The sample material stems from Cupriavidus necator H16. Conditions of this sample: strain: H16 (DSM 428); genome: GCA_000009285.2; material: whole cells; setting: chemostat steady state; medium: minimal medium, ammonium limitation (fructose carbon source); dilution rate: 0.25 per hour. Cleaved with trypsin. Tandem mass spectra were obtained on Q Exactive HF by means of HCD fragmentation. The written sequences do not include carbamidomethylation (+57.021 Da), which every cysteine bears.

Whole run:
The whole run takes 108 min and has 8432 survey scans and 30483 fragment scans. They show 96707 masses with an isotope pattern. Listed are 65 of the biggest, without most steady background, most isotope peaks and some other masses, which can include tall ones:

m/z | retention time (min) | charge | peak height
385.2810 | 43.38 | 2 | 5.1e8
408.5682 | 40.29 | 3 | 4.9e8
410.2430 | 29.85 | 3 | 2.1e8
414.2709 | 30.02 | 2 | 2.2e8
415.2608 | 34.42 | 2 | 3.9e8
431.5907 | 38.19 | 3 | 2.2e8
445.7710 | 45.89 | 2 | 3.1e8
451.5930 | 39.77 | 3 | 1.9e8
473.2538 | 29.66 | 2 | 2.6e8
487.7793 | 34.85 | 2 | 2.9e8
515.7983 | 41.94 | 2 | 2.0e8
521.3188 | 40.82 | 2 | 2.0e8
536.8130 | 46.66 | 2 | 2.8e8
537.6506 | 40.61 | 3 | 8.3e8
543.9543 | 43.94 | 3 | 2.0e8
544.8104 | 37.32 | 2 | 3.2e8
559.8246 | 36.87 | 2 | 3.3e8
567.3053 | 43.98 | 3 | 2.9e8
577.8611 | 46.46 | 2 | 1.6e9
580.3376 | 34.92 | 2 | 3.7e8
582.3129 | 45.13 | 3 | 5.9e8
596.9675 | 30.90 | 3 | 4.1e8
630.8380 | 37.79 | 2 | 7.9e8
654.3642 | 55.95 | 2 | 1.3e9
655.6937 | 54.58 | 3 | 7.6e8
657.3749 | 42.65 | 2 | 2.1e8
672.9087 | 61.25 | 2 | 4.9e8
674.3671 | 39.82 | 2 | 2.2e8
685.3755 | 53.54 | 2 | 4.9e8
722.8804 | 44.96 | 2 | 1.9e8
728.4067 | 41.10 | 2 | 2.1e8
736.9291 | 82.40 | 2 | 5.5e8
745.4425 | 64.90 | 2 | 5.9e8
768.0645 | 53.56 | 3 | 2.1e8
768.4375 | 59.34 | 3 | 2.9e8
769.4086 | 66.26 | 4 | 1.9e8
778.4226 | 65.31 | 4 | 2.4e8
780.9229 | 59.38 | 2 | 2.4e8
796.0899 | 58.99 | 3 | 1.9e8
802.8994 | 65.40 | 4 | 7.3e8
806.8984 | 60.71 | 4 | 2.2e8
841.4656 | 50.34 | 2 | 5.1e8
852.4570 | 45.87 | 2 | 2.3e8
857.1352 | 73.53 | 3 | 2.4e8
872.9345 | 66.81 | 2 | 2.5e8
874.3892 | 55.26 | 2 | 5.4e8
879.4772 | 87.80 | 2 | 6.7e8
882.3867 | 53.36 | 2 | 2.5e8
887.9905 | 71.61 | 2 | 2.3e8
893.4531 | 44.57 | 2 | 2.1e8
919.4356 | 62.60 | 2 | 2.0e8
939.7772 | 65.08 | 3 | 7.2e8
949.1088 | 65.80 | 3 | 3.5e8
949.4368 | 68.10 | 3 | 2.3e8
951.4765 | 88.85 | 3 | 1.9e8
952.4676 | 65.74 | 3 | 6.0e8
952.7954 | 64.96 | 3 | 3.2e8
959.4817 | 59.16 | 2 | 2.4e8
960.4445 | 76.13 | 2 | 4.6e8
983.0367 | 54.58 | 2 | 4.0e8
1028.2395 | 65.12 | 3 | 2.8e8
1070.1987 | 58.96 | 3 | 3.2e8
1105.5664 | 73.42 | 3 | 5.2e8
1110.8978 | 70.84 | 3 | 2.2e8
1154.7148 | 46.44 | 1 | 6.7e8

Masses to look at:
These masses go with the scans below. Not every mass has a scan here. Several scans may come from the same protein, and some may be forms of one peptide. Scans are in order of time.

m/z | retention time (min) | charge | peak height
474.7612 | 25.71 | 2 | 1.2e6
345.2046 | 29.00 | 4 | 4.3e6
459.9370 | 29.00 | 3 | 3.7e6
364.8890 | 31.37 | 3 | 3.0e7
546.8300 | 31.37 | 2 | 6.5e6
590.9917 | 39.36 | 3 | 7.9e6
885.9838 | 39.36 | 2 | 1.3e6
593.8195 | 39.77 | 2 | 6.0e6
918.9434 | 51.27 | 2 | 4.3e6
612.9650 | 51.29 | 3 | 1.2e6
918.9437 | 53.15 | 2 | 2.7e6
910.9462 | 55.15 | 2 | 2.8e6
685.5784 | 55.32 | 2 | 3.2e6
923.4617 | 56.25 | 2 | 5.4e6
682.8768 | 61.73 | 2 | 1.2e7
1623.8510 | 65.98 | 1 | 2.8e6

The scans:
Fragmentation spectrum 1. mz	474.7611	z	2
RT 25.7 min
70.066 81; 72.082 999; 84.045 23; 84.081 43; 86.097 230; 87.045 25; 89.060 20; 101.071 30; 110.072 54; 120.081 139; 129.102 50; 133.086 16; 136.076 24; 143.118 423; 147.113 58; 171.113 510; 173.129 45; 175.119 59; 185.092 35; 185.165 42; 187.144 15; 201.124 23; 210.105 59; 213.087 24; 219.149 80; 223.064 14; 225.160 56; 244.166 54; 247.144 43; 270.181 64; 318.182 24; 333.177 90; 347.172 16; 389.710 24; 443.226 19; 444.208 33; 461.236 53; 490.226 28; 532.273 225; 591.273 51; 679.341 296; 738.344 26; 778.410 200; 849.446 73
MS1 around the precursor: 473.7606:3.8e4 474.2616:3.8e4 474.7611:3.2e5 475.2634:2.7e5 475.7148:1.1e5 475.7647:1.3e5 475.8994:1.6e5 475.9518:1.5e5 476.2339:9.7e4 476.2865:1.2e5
Ranking:
- VAVFAQGEK - confident
Fragment annotation:
ion	m/z
immonium V	72.08
immonium E-H2O	84.05
immonium K-NH3	84.08
immonium Q	101.07
immonium F	120.08
y1-H2O	129.10
a2	143.12
y1	147.11
b2	171.11
internal VF-CO	219.15
internal VF	247.14
b3	270.18
internal AVF	318.18
y3	333.18
internal FAQ	347.17
y7++	389.71
y4-H2O	443.23
y4-NH3	444.21
y4	461.24
y5	532.27
y6	679.34
y7	778.41
y8	849.45

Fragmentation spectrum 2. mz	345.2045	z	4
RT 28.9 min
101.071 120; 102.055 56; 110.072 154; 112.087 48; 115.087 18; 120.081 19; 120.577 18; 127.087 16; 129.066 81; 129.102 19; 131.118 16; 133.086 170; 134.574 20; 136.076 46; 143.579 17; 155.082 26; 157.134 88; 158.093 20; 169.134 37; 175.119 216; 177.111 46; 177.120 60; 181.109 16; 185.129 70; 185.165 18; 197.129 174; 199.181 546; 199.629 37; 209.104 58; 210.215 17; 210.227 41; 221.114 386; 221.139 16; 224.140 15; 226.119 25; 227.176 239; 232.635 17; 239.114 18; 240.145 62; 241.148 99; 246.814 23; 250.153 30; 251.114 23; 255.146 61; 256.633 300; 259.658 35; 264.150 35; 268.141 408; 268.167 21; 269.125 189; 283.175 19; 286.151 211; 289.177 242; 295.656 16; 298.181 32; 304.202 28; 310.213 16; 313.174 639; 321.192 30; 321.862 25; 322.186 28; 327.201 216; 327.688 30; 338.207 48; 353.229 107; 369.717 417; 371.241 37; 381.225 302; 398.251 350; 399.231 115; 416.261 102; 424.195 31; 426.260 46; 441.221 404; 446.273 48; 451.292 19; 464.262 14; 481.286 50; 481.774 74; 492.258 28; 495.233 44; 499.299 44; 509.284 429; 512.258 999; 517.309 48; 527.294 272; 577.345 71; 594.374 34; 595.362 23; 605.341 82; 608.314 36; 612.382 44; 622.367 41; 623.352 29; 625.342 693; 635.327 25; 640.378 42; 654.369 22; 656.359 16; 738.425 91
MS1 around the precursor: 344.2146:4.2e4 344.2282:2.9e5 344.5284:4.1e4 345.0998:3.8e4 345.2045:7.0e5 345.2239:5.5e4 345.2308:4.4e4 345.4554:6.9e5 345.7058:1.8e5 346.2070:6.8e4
Ranking:
- ERLQIILAHER - confident
Fragment annotation:
ion	m/z
immonium Q	101.07
a1	102.06
immonium H	110.07
immonium R-NH3	112.09
b2-H2O++	134.57
b2++	143.58
internal LA-CO	157.13
y1-NH3	158.09
y1	175.12
internal AH-CO	181.11
internal LA	185.13
internal II-CO	199.18
internal AH	209.10
y3++	221.11
internal II	227.18
y6+++	246.81
b4-H2O++	255.15
y4++	256.63
b4++	264.15
b2-H2O	268.14
b2-NH3	269.13
b2	286.15
y5++	313.17
internal LAH	322.19
y6++	369.72
a3	371.24
b3-H2O	381.23
internal RLQ	398.25
b3	399.23
y3-NH3	424.20
y7++	426.26
y3	441.22
y8-H2O++	481.29
y8-NH3++	481.77
y4-NH3	495.23
a4	499.30
b4-H2O	509.28
y4	512.26
b4	527.29
y5-NH3	608.31
a5	612.38
b5-H2O	622.37
b5-NH3	623.35
y5	625.34
b5	640.38
y6	738.43

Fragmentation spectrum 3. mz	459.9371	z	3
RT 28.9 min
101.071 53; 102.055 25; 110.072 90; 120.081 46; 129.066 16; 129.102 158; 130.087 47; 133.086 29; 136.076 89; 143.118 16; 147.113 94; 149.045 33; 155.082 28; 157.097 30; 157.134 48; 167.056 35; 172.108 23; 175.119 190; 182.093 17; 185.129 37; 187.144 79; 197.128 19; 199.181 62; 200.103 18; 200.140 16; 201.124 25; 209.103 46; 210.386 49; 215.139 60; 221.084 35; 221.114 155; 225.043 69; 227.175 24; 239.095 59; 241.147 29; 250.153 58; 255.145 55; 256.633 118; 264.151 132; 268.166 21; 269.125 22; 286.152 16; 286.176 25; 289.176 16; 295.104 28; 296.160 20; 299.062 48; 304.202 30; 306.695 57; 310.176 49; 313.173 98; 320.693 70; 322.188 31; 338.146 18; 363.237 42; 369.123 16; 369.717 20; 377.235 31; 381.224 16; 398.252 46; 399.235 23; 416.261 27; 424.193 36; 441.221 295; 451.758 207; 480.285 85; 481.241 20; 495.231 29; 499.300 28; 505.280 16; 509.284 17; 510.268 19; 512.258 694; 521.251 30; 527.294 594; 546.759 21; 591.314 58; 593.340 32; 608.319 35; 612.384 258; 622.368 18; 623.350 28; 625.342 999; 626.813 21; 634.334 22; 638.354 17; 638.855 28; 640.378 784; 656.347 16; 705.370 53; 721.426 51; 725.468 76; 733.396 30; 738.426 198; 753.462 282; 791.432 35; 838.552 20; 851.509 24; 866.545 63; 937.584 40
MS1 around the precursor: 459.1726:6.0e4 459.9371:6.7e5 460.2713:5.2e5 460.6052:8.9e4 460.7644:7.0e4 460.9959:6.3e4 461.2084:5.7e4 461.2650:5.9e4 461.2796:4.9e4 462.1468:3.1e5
Same neutral mass as scan 2, in a different charge state and at about the same time. Shared peaks include that scan's y3, y3++, y4, y4++, y5, y5++, y6 and y6++.
Ranking:
- ERLQIILAHER - confident
Fragment annotation:
ion	m/z
immonium Q	101.07
a1	102.06
immonium H	110.07
internal LA-CO	157.13
y1	175.12
internal LA	185.13
internal II-CO	199.18
internal AH	209.10
y3++	221.11
internal II	227.18
b4-H2O++	255.15
y4++	256.63
b4++	264.15
b2-NH3	269.13
b2	286.15
y5++	313.17
b5++	320.69
internal LAH	322.19
internal AHE	338.15
y6++	369.72
b6++	377.24
b3-H2O	381.22
internal RLQ	398.25
b3	399.24
y3-NH3	424.19
y3	441.22
y4-NH3	495.23
a4	499.30
b4-H2O	509.28
b4-NH3	510.27
y4	512.26
b4	527.29
b10-H2O++	593.34
y5-NH3	608.32
a5	612.38
b5-H2O	622.37
b5-NH3	623.35
y5	625.34
b5	640.38
a6	725.47
y6	738.43
b6	753.46
a7	838.55
y7	851.51
b7	866.55
b8	937.58

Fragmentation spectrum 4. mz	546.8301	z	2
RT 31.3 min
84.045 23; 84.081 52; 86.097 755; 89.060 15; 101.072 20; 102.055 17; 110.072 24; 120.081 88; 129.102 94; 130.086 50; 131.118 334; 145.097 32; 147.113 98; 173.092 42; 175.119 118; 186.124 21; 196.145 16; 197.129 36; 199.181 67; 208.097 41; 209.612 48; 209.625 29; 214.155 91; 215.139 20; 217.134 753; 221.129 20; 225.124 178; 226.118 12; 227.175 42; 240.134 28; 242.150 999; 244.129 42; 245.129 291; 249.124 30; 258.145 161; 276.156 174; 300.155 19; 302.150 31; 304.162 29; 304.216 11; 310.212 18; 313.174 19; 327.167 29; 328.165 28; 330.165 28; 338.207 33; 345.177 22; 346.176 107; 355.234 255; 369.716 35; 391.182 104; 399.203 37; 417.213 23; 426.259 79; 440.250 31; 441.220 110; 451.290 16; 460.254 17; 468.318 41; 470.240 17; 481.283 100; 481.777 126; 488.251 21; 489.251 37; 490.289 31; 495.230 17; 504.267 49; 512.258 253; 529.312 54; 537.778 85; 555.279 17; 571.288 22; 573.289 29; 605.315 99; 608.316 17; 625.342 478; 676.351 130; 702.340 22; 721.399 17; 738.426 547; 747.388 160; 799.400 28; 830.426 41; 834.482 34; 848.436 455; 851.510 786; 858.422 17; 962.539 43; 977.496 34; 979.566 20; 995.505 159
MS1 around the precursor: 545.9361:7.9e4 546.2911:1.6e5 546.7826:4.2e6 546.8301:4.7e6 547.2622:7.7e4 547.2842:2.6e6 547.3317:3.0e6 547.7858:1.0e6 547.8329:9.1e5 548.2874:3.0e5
Relative to scan 2, the neutral mass is about 285.14 Da lighter. Recurring here: that scan's y1, y3, y4, y5, y5++, y6, y6++ and y7++. Shifted by that mass: scan 2's b4 to 242.15 (b2 here), b5 to 355.23 (b3 here).
Ranking:
- LQIILAHER - confident
Fragment annotation:
ion	m/z
immonium E-H2O	84.05
immonium L/I	86.10
immonium Q	101.07
immonium E	102.06
immonium H	110.07
y1	175.12
internal II-CO	199.18
a2	214.16
b2-NH3	225.12
internal II	227.18
b2	242.15
y2	304.16
y5++	313.17
b3-NH3	338.21
b3	355.23
y6++	369.72
y7++	426.26
y3	441.22
b4-NH3	451.29
b4	468.32
y8-H2O++	481.28
y8-NH3++	481.78
y8++	490.29
y4-NH3	495.23
y4	512.26
y5-NH3	608.32
y5	625.34
y6-NH3	721.40
y6	738.43
y7-NH3	834.48
y7	851.51
y8-NH3	962.54
y8	979.57

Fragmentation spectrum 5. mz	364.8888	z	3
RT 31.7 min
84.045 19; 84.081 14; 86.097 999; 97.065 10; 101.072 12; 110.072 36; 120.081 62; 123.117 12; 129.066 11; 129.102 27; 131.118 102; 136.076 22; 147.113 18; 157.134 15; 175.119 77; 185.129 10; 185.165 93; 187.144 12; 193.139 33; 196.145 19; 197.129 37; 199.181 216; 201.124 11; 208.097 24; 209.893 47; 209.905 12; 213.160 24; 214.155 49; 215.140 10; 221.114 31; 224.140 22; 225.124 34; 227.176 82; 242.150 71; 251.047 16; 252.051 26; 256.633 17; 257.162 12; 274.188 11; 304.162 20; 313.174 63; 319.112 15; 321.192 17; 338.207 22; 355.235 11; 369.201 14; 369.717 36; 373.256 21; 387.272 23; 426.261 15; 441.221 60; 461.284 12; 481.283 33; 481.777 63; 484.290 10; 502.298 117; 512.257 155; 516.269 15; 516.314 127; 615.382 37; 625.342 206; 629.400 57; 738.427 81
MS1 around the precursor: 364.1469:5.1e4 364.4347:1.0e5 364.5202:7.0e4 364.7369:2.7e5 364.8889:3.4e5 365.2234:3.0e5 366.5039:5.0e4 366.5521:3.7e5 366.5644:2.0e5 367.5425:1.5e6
The same neutral mass as scan 4, in a different charge state and at about the same time. Shared peaks include scan 4's y2, y3, y4, y5, y5++, y6, y6++ and y7++.
Ranking:
- LQIILAHER - confident
Fragment annotation:
ion	m/z
immonium E-H2O	84.05
immonium L/I	86.10
immonium Q	101.07
immonium H	110.07
internal LA-CO	157.13
y1	175.12
internal LA	185.13
internal II-CO	199.18
a2	214.16
y3++	221.11
b2-H2O	224.14
b2-NH3	225.12
internal II	227.18
b2	242.15
y4++	256.63
y2	304.16
y5++	313.17
b3-NH3	338.21
b3	355.24
y6++	369.72
y7++	426.26
y3	441.22
y8-H2O++	481.28
y8-NH3++	481.78
y4	512.26
y5	625.34
y6	738.43

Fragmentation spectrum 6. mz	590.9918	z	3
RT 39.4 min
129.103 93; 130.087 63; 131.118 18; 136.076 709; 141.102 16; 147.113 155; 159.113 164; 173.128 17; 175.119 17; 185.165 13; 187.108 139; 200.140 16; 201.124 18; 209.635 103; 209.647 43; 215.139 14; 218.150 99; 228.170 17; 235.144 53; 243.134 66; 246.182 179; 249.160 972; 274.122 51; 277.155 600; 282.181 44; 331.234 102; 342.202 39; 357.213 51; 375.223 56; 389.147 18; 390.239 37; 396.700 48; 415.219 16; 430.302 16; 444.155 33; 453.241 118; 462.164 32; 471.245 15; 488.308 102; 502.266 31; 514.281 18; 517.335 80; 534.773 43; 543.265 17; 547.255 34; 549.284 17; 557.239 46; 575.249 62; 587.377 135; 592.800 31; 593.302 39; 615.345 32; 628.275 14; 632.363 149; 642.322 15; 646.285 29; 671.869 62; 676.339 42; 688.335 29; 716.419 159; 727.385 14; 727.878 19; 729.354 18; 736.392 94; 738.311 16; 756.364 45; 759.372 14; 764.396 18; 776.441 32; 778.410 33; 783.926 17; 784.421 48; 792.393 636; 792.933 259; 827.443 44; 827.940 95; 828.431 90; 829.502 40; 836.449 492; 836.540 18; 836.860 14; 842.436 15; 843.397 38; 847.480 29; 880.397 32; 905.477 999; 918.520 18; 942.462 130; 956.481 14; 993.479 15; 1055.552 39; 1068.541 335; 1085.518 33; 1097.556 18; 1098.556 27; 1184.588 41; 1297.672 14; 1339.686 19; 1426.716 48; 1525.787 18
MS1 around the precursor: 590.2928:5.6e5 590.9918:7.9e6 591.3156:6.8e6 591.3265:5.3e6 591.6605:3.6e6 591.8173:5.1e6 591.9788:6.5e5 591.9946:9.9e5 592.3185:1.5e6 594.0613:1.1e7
Ranking:
- VSLERQDNLEVLEVK - confident
Fragment annotation:
ion	m/z
y1-H2O	129.10
y1-NH3	130.09
y1	147.11
a2	159.11
b2	187.11
y2-H2O	228.17
y2	246.18
b3-H2O	282.18
internal LEV	342.20
y3-H2O	357.21
y3	375.22
internal EVLE	471.25
y4	488.31
y5	587.38
b10++	592.80
b10++ iso1	593.30
y11++	671.87
y6	716.42
y12-H2O++	727.39
y12-NH3++	727.88
y12++	736.39
y13-H2O++	783.93
y13-NH3++	784.42
y13++	792.93
y14-H2O++	827.44
y14-NH3++	827.94
y7	829.50
y14++	836.45
b8	942.46
b9	1055.55
b10	1184.59
b13	1525.79

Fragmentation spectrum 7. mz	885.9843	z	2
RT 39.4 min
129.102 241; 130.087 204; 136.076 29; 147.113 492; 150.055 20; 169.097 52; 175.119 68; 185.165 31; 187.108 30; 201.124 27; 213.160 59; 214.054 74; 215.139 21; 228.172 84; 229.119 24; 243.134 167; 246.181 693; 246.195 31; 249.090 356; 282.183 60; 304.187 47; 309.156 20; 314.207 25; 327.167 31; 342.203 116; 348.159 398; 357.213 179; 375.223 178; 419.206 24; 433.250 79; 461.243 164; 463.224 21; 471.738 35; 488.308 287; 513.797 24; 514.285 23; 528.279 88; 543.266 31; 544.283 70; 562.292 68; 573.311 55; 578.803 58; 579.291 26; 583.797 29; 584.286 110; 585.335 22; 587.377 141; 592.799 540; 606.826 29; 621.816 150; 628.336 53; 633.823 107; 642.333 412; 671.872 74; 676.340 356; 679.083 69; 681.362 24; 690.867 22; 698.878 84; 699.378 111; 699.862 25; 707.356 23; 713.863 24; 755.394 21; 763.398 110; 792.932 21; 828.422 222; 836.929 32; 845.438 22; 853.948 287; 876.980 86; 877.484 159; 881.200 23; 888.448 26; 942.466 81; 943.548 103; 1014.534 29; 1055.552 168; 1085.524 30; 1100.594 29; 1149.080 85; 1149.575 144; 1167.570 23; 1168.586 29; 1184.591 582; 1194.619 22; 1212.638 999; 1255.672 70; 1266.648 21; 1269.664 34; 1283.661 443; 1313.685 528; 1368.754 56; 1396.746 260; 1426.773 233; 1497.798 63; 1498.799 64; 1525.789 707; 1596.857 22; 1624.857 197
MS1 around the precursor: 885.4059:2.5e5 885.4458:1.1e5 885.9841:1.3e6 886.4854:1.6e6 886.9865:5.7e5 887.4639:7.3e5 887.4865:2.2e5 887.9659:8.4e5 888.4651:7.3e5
Same neutral mass as scan 6, in a different charge state and at about the same time. The peaks in common include scan 6's b13, y1, y2, y3, y4, y5, y11++ and y13++.
Ranking:
- VSLERQDNLEVLEVK - confident
Fragment annotation:
ion	m/z
y1-H2O	129.10
y1-NH3	130.09
y1	147.11
b2-H2O	169.10
internal VL-CO	185.17
b2	187.11
internal SL	201.12
internal VL	213.16
internal LE-CO	215.14
y2-H2O	228.17
internal EV	229.12
internal LE	243.13
y2	246.18
b3-H2O	282.18
internal LEV	342.20
y3-H2O	357.21
y3	375.22
b8-NH3++	463.22
b8++	471.74
y4	488.31
b9++	528.28
b10-H2O++	583.80
b10-NH3++	584.29
b5	585.34
y5	587.38
b10++	592.80
b11-NH3++	633.82
b11++	642.33
y11++	671.87
b12++	698.88
b12++ iso1	699.38
b13++	763.40
y13++	792.93
b7	828.42
p-H2O++	876.98
p-H2O++ iso1	877.48
b8	942.47
y8	943.55
b9	1055.55
b10-NH3	1167.57
b10	1184.59
a11	1255.67
b11	1283.66
a12	1368.75
b12	1396.75
a13	1497.80
a13 iso1	1498.80
b13	1525.79
a14	1596.86
b14	1624.86

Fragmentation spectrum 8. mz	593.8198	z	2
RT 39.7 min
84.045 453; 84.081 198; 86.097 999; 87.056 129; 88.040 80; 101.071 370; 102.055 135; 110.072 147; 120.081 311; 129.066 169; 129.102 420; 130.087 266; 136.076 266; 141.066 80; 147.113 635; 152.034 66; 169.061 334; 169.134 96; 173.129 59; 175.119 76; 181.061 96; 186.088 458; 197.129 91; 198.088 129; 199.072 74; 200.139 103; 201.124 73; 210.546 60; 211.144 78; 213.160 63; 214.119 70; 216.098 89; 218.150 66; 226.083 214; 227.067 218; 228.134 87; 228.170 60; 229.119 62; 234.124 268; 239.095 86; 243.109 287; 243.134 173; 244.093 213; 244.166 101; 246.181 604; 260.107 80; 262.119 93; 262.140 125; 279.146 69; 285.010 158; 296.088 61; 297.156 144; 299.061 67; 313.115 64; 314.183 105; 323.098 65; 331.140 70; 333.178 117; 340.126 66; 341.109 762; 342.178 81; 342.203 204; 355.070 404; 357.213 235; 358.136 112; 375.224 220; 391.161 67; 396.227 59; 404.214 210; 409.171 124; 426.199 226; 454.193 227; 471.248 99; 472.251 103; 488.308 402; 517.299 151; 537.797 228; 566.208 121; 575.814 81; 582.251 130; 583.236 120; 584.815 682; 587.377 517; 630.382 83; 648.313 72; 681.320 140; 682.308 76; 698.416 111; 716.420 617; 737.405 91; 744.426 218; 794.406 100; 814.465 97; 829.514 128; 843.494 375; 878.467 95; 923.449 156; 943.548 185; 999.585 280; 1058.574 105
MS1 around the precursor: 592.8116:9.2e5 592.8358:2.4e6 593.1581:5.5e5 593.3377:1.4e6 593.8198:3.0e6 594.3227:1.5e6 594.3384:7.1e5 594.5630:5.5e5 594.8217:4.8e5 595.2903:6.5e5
Against scan 6, this peptide measures about 584.33 Da lighter. Shared peaks include that scan's y1, y2, y3, y4, y5 and y6. Shifted by that mass: scan 6's b8 to 358.14 (b3 here).
Ranking:
- QDNLEVLEVK - confident
Fragment annotation:
ion	m/z
immonium E-H2O	84.05
immonium K-NH3	84.08
immonium L/I	86.10
immonium N	87.06
immonium D	88.04
a1	101.07
immonium E	102.06
y1-H2O	129.10
y1-NH3	130.09
y1	147.11
internal NL-CO	200.14
internal EV-CO	201.12
internal VL	213.16
a2	216.10
b2-H2O	226.08
b2-NH3	227.07
internal NL	228.13
y2-H2O	228.17
internal EV	229.12
internal LE	243.13
b2	244.09
y2	246.18
b3-H2O	340.13
b3-NH3	341.11
internal LEV	342.20
y3-H2O	357.21
b3	358.14
y3	375.22
b4-NH3	454.19
internal EVLE	471.25
y4	488.31
b5-H2O	582.25
b5-NH3	583.24
p-H2O++	584.82
y5	587.38
b6-H2O	681.32
b6-NH3	682.31
y6	716.42
b7-H2O	794.41
b8-H2O	923.45
y8	943.55
y9	1058.57

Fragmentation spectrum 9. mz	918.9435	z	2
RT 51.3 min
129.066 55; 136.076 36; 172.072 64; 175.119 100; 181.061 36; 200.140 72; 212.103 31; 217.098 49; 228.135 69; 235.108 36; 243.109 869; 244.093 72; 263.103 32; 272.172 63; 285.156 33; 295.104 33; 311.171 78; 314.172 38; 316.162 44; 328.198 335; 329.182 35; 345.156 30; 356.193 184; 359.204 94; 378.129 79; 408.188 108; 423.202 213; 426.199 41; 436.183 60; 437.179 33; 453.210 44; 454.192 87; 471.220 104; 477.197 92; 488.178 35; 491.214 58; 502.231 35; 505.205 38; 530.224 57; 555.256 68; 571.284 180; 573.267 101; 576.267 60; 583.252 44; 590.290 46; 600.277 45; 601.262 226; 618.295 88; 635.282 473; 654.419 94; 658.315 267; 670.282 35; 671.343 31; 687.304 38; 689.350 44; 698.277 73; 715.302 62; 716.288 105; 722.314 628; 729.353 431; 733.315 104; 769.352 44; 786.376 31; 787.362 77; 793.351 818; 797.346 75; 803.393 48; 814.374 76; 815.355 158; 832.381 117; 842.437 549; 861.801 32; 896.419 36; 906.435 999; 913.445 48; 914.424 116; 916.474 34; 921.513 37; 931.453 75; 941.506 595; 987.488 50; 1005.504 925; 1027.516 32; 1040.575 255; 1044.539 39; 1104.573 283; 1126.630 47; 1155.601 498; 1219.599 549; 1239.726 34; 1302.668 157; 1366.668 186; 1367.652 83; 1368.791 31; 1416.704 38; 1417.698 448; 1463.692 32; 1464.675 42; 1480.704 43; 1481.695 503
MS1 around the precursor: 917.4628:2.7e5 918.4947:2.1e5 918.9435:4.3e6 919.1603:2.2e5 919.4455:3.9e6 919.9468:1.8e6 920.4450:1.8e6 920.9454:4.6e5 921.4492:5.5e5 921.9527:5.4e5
Ranking:
- AGNLN[+0.9840]FDVVIASPDTM[+15.9949]R - confident
Fragment annotation:
ion	m/z
b2	129.07
internal GN	172.07
y1	175.12
internal NL-CO	200.14
internal NL	228.14
internal N[+0.9840]F-CO	235.11
b3	243.11
internal N[+0.9840]F	263.10
internal GNL	285.16
internal DVV	314.17
a4	328.20
b4	356.19
y3-CH4SO	359.20
internal N[+0.9840]FD	378.13
y3	423.20
b5-H2O	453.21
b5-NH3	454.19
b5	471.22
internal N[+0.9840]FDV	477.20
internal LN[+0.9840]FD	491.21
y5-CH4SO	571.28
b6-H2O	600.28
b6-NH3	601.26
y5	635.28
y6-CH4SO	658.32
b7-H2O	715.30
b7-NH3	716.29
y6	722.31
y7-CH4SO	729.35
b7	733.32
y7	793.35
b8-H2O	814.37
b8-NH3	815.36
b8	832.38
y8-CH4SO	842.44
y8	906.44
b9-H2O	913.45
b9-NH3	914.42
b9	931.45
y9-CH4SO	941.51
y9-H2O	987.49
y9	1005.50
b10-NH3	1027.52
y10-CH4SO	1040.58
b10	1044.54
y10	1104.57
y11-CH4SO	1155.60
y11	1219.60
y12-CH4SO	1302.67
y12	1366.67
y13-CH4SO	1417.70
y13-H2O	1463.69
y13-NH3	1464.68
y13	1481.70

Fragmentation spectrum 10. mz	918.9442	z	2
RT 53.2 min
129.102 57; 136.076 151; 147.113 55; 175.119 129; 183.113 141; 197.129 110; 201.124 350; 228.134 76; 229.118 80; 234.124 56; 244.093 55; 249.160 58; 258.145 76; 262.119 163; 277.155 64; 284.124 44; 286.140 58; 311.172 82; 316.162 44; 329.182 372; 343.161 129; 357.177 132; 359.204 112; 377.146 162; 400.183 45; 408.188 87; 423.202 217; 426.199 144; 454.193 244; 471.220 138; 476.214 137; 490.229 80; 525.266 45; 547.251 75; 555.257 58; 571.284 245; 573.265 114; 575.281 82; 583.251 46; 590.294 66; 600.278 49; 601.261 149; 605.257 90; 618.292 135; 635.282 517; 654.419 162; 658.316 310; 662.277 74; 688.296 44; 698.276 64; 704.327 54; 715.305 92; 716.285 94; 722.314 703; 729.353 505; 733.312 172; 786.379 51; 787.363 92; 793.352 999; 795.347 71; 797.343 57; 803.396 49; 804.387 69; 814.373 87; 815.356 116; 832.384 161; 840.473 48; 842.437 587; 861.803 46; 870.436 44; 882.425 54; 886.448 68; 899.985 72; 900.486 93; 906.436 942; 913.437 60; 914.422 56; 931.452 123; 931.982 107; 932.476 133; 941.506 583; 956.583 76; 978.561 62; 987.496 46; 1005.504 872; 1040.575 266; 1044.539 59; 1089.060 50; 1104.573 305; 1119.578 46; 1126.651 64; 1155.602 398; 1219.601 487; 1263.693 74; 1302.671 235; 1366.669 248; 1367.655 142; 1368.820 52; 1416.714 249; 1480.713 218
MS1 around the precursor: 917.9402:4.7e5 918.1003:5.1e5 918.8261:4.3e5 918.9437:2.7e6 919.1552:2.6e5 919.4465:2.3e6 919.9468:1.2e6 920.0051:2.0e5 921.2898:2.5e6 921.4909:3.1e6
Same precursor as scan 9, but 2 min later. A modification may sit on another residue here, which would move the fragments between the two sites. Recurring here: scan 9's y5, y6, y7, y8, y9, y10, y11 and y12.
Ranking:
- AGN[+0.9840]LNFDVVIASPDTM[+15.9949]R - confident
Fragment annotation:
ion	m/z
y1	175.12
internal N[+0.9840]L-CO	201.12
internal LN	228.13
internal N[+0.9840]L	229.12
internal NF-CO	234.12
b3	244.09
internal NF	262.12
internal GN[+0.9840]L	286.14
a4	329.18
internal N[+0.9840]LN	343.16
b4	357.18
y3-CH4SO	359.20
internal NFD	377.15
internal GN[+0.9840]LN	400.18
y3	423.20
b5-NH3	454.19
b5	471.22
internal NFDV	476.21
internal N[+0.9840]LNF	490.23
y5-CH4SO	571.28
a6	590.29
b6-H2O	600.28
b6-NH3	601.26
b6	618.29
y5	635.28
y6-CH4SO	658.32
b7-H2O	715.31
b7-NH3	716.29
y6	722.31
y7-CH4SO	729.35
b7	733.31
y7	793.35
a8	804.39
b8-H2O	814.37
b8-NH3	815.36
b8	832.38
y8-CH4SO	842.44
y8	906.44
b9-H2O	913.44
b9-NH3	914.42
b9	931.45
y9-CH4SO	941.51
y9-H2O	987.50
y9	1005.50
y10-CH4SO	1040.58
b10	1044.54
y10	1104.57
y11-CH4SO	1155.60
y11	1219.60
y12-CH4SO	1302.67
y12	1366.67
y13-CH4SO	1416.71
y13	1480.71

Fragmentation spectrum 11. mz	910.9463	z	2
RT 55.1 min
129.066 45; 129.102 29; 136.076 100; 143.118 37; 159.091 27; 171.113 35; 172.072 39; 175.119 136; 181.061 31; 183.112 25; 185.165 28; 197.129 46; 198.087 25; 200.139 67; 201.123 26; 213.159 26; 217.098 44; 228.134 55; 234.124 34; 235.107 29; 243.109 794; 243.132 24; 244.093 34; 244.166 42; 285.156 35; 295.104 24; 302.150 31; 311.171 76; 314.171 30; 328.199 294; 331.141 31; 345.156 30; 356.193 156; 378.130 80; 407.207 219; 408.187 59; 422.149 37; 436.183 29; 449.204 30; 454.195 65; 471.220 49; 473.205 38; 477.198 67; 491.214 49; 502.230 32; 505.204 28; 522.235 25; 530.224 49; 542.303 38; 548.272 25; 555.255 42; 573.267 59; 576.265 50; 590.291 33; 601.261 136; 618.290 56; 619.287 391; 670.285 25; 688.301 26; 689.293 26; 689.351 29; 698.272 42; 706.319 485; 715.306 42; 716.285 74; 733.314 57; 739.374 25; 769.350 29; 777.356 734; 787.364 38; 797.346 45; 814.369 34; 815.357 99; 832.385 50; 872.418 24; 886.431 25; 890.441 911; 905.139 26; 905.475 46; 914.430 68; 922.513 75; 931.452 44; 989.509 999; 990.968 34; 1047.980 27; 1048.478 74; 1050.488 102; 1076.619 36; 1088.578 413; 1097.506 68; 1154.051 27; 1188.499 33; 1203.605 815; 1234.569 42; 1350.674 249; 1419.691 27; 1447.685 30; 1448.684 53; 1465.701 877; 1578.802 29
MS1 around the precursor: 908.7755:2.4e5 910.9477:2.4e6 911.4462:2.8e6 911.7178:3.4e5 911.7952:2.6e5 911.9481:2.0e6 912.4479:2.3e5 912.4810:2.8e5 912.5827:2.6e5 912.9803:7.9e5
Compared with scan 9, this peptide measures about 15.99 Da lighter. Recurring here: scan 9's b2, b3, b4, b5, b7, b8, b9 and y1. Moved by the same mass: that scan's y3 to 407.21, y5 to 619.29, y6 to 706.32, y7 to 777.36, y8 to 890.44.
Ranking:
- AGNLN[+0.9840]FDVVIASPDTMR - confident
Fragment annotation:
ion	m/z
b2	129.07
internal GN	172.07
y1	175.12
internal VI-CO	185.17
internal NL-CO	200.14
internal VI	213.16
internal NL	228.13
b3	243.11
internal GNL	285.16
internal DVV	314.17
a4	328.20
b4	356.19
internal N[+0.9840]FD	378.13
y3	407.21
b5-NH3	454.20
b5	471.22
internal N[+0.9840]FDV	477.20
internal LN[+0.9840]FD	491.21
y4-NH3	505.20
y4	522.24
a6	590.29
b6-NH3	601.26
b6	618.29
y5	619.29
y6-NH3	689.29
y6	706.32
b7-H2O	715.31
b7-NH3	716.29
b7	733.31
y7	777.36
b8-H2O	814.37
b8-NH3	815.36
b8	832.39
y8	890.44
b9-NH3	914.43
b9	931.45
y9	989.51
y10	1088.58
y11	1203.61
y12	1350.67
y13-H2O	1447.69
y13-NH3	1448.68
y13	1465.70

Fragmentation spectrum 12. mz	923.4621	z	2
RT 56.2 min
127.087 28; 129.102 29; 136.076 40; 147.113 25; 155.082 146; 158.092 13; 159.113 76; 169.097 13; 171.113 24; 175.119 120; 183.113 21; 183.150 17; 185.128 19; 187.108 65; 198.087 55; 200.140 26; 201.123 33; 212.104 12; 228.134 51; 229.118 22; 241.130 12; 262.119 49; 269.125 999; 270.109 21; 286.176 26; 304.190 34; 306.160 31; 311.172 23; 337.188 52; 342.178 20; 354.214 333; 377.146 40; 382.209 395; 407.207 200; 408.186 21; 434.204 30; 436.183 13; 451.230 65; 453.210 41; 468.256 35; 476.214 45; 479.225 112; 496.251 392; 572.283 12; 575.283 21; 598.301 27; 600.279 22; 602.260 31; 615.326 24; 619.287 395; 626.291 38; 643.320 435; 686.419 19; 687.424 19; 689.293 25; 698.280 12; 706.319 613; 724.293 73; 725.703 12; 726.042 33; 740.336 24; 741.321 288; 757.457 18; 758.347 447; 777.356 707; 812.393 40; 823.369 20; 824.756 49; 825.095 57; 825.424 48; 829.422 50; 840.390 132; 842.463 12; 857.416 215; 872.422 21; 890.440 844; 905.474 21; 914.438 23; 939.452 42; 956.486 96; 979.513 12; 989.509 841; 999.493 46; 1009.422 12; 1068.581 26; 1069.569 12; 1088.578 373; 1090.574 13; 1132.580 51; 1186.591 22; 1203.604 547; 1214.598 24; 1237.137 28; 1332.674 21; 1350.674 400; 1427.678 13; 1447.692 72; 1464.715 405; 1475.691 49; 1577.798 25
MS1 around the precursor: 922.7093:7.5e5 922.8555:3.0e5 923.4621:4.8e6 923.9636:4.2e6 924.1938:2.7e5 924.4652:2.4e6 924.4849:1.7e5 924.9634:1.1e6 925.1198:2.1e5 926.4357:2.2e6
Compared with scan 11, the neutral mass is about 25.03 Da heavier. Recurring here: that scan's y5, y6, y7, y8, y9, y10, y11 and y12. Shifted by that mass: that scan's b5 to 496.25, b6 to 643.32, b7 to 758.35, b8 to 857.42, b9 to 956.49.
Ranking:
- [+26.0157]-AGNLNFDVVIASPDTMR - leaning
Fragment annotation:
ion	m/z
a2	127.09
b2	155.08
y1-NH3	158.09
y1	175.12
internal IA	185.13
internal NL-CO	200.14
internal NL	228.13
a3	241.13
internal NF	262.12
b3	269.13
y2	306.16
internal NLN	342.18
a4	354.21
internal NFD	377.15
b4	382.21
y3	407.21
a5	468.26
internal NFDV	476.21
b5-NH3	479.23
b5	496.25
y5-NH3	602.26
a6	615.33
y5	619.29
b6-NH3	626.29
b6	643.32
y6-NH3	689.29
y6	706.32
b7-H2O	740.34
b7-NH3	741.32
b7	758.35
y7	777.36
a8	829.42
b8-NH3	840.39
b8	857.42
y8-H2O	872.42
y8	890.44
b9-NH3	939.45
b9	956.49
y9	989.51
b10	1069.57
y10	1088.58
y11	1203.60
y12-H2O	1332.67
y12	1350.67
y13-NH3	1447.69
y13	1464.72
y14	1577.80

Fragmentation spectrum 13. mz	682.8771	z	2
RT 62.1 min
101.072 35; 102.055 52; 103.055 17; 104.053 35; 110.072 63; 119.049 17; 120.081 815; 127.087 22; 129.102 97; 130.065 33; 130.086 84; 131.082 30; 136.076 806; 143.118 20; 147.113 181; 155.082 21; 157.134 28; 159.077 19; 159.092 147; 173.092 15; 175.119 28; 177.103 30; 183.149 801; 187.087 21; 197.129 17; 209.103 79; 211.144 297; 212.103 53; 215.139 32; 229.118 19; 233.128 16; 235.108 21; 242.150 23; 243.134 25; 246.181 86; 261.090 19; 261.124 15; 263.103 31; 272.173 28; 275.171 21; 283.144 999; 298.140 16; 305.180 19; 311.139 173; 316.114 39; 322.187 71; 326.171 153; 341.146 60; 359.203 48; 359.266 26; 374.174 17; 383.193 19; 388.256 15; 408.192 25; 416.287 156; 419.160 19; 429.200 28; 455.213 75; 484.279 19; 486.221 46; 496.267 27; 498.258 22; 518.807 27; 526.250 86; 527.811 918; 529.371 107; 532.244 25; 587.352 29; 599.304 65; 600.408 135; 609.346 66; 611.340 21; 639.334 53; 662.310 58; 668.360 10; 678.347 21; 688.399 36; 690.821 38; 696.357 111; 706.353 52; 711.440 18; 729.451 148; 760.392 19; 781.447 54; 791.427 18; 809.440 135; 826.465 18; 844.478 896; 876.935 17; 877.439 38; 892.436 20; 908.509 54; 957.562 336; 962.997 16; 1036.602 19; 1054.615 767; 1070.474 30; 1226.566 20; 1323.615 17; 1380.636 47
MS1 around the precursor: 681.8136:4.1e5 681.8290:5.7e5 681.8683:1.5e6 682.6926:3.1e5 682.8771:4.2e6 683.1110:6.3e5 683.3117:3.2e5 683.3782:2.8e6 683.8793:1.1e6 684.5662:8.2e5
Ranking:
- FYPIDEALGLVK - confident
Fragment annotation:
ion	m/z
immonium E	102.06
immonium F	120.08
y1-H2O	129.10
y1-NH3	130.09
immonium Y	136.08
y1	147.11
internal PI-CO	183.15
internal PI	211.14
internal ID	229.12
internal YP-CO	233.13
internal ALG	242.15
y2	246.18
internal YP	261.12
a2	283.14
b2	311.14
internal DEA	316.11
internal PID	326.17
y3	359.27
b3	408.19
y4	416.29
internal IDEA	429.20
internal PIDE	455.21
y10-H2O++	518.81
internal PIDEA	526.25
y10++	527.81
y5	529.37
y6	600.41
y11++	609.35
internal PIDEAL	639.33
y7-H2O	711.44
y7	729.45
y8-H2O	826.47
y8	844.48
y9	957.56
y10-H2O	1036.60
y10	1054.62

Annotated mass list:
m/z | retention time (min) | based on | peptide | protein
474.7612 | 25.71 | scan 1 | VAVFAQGEK | rplA
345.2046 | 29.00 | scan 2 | ERLQIILAHER | minE
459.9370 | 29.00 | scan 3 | ERLQIILAHER | minE
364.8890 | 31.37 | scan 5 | LQIILAHER | minE
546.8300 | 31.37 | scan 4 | LQIILAHER | minE
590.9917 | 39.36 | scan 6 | VSLERQDNLEVLEVK | minE
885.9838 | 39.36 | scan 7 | VSLERQDNLEVLEVK | minE
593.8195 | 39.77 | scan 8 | QDNLEVLEVK | minE
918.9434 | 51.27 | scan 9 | AGNLN[+0.9840]FDVVIASPDTM[+15.9949]R | rplA
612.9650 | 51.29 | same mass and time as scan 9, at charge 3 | AGNLN[+0.9840]FDVVIASPDTM[+15.9949]R | rplA
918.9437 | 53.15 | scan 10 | AGN[+0.9840]LNFDVVIASPDTM[+15.9949]R | rplA
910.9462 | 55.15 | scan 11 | AGNLN[+0.9840]FDVVIASPDTMR | rplA
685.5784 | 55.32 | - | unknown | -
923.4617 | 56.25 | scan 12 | [+26.0157]-AGNLNFDVVIASPDTMR (uncertain) | rplA, if the peptide is right
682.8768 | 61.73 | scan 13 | FYPIDEALGLVK | rplA
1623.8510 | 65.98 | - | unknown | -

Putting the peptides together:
- Scans 1, 9, 10, 11 and 13: 3 peptides of Large ribosomal subunit protein uL1 (rplA, Q0K603). These scans cover residues 20-31, 75-83 and 106-122 of its 231 residues. Scan 12 may belong here too.
- Scans 2, 3, 4, 5, 6, 7 and 8: 4 peptides of Cell division topological specificity factor (minE, Q0KFI5). These scans cover residues 20-30 and 64-78 of its 84 residues.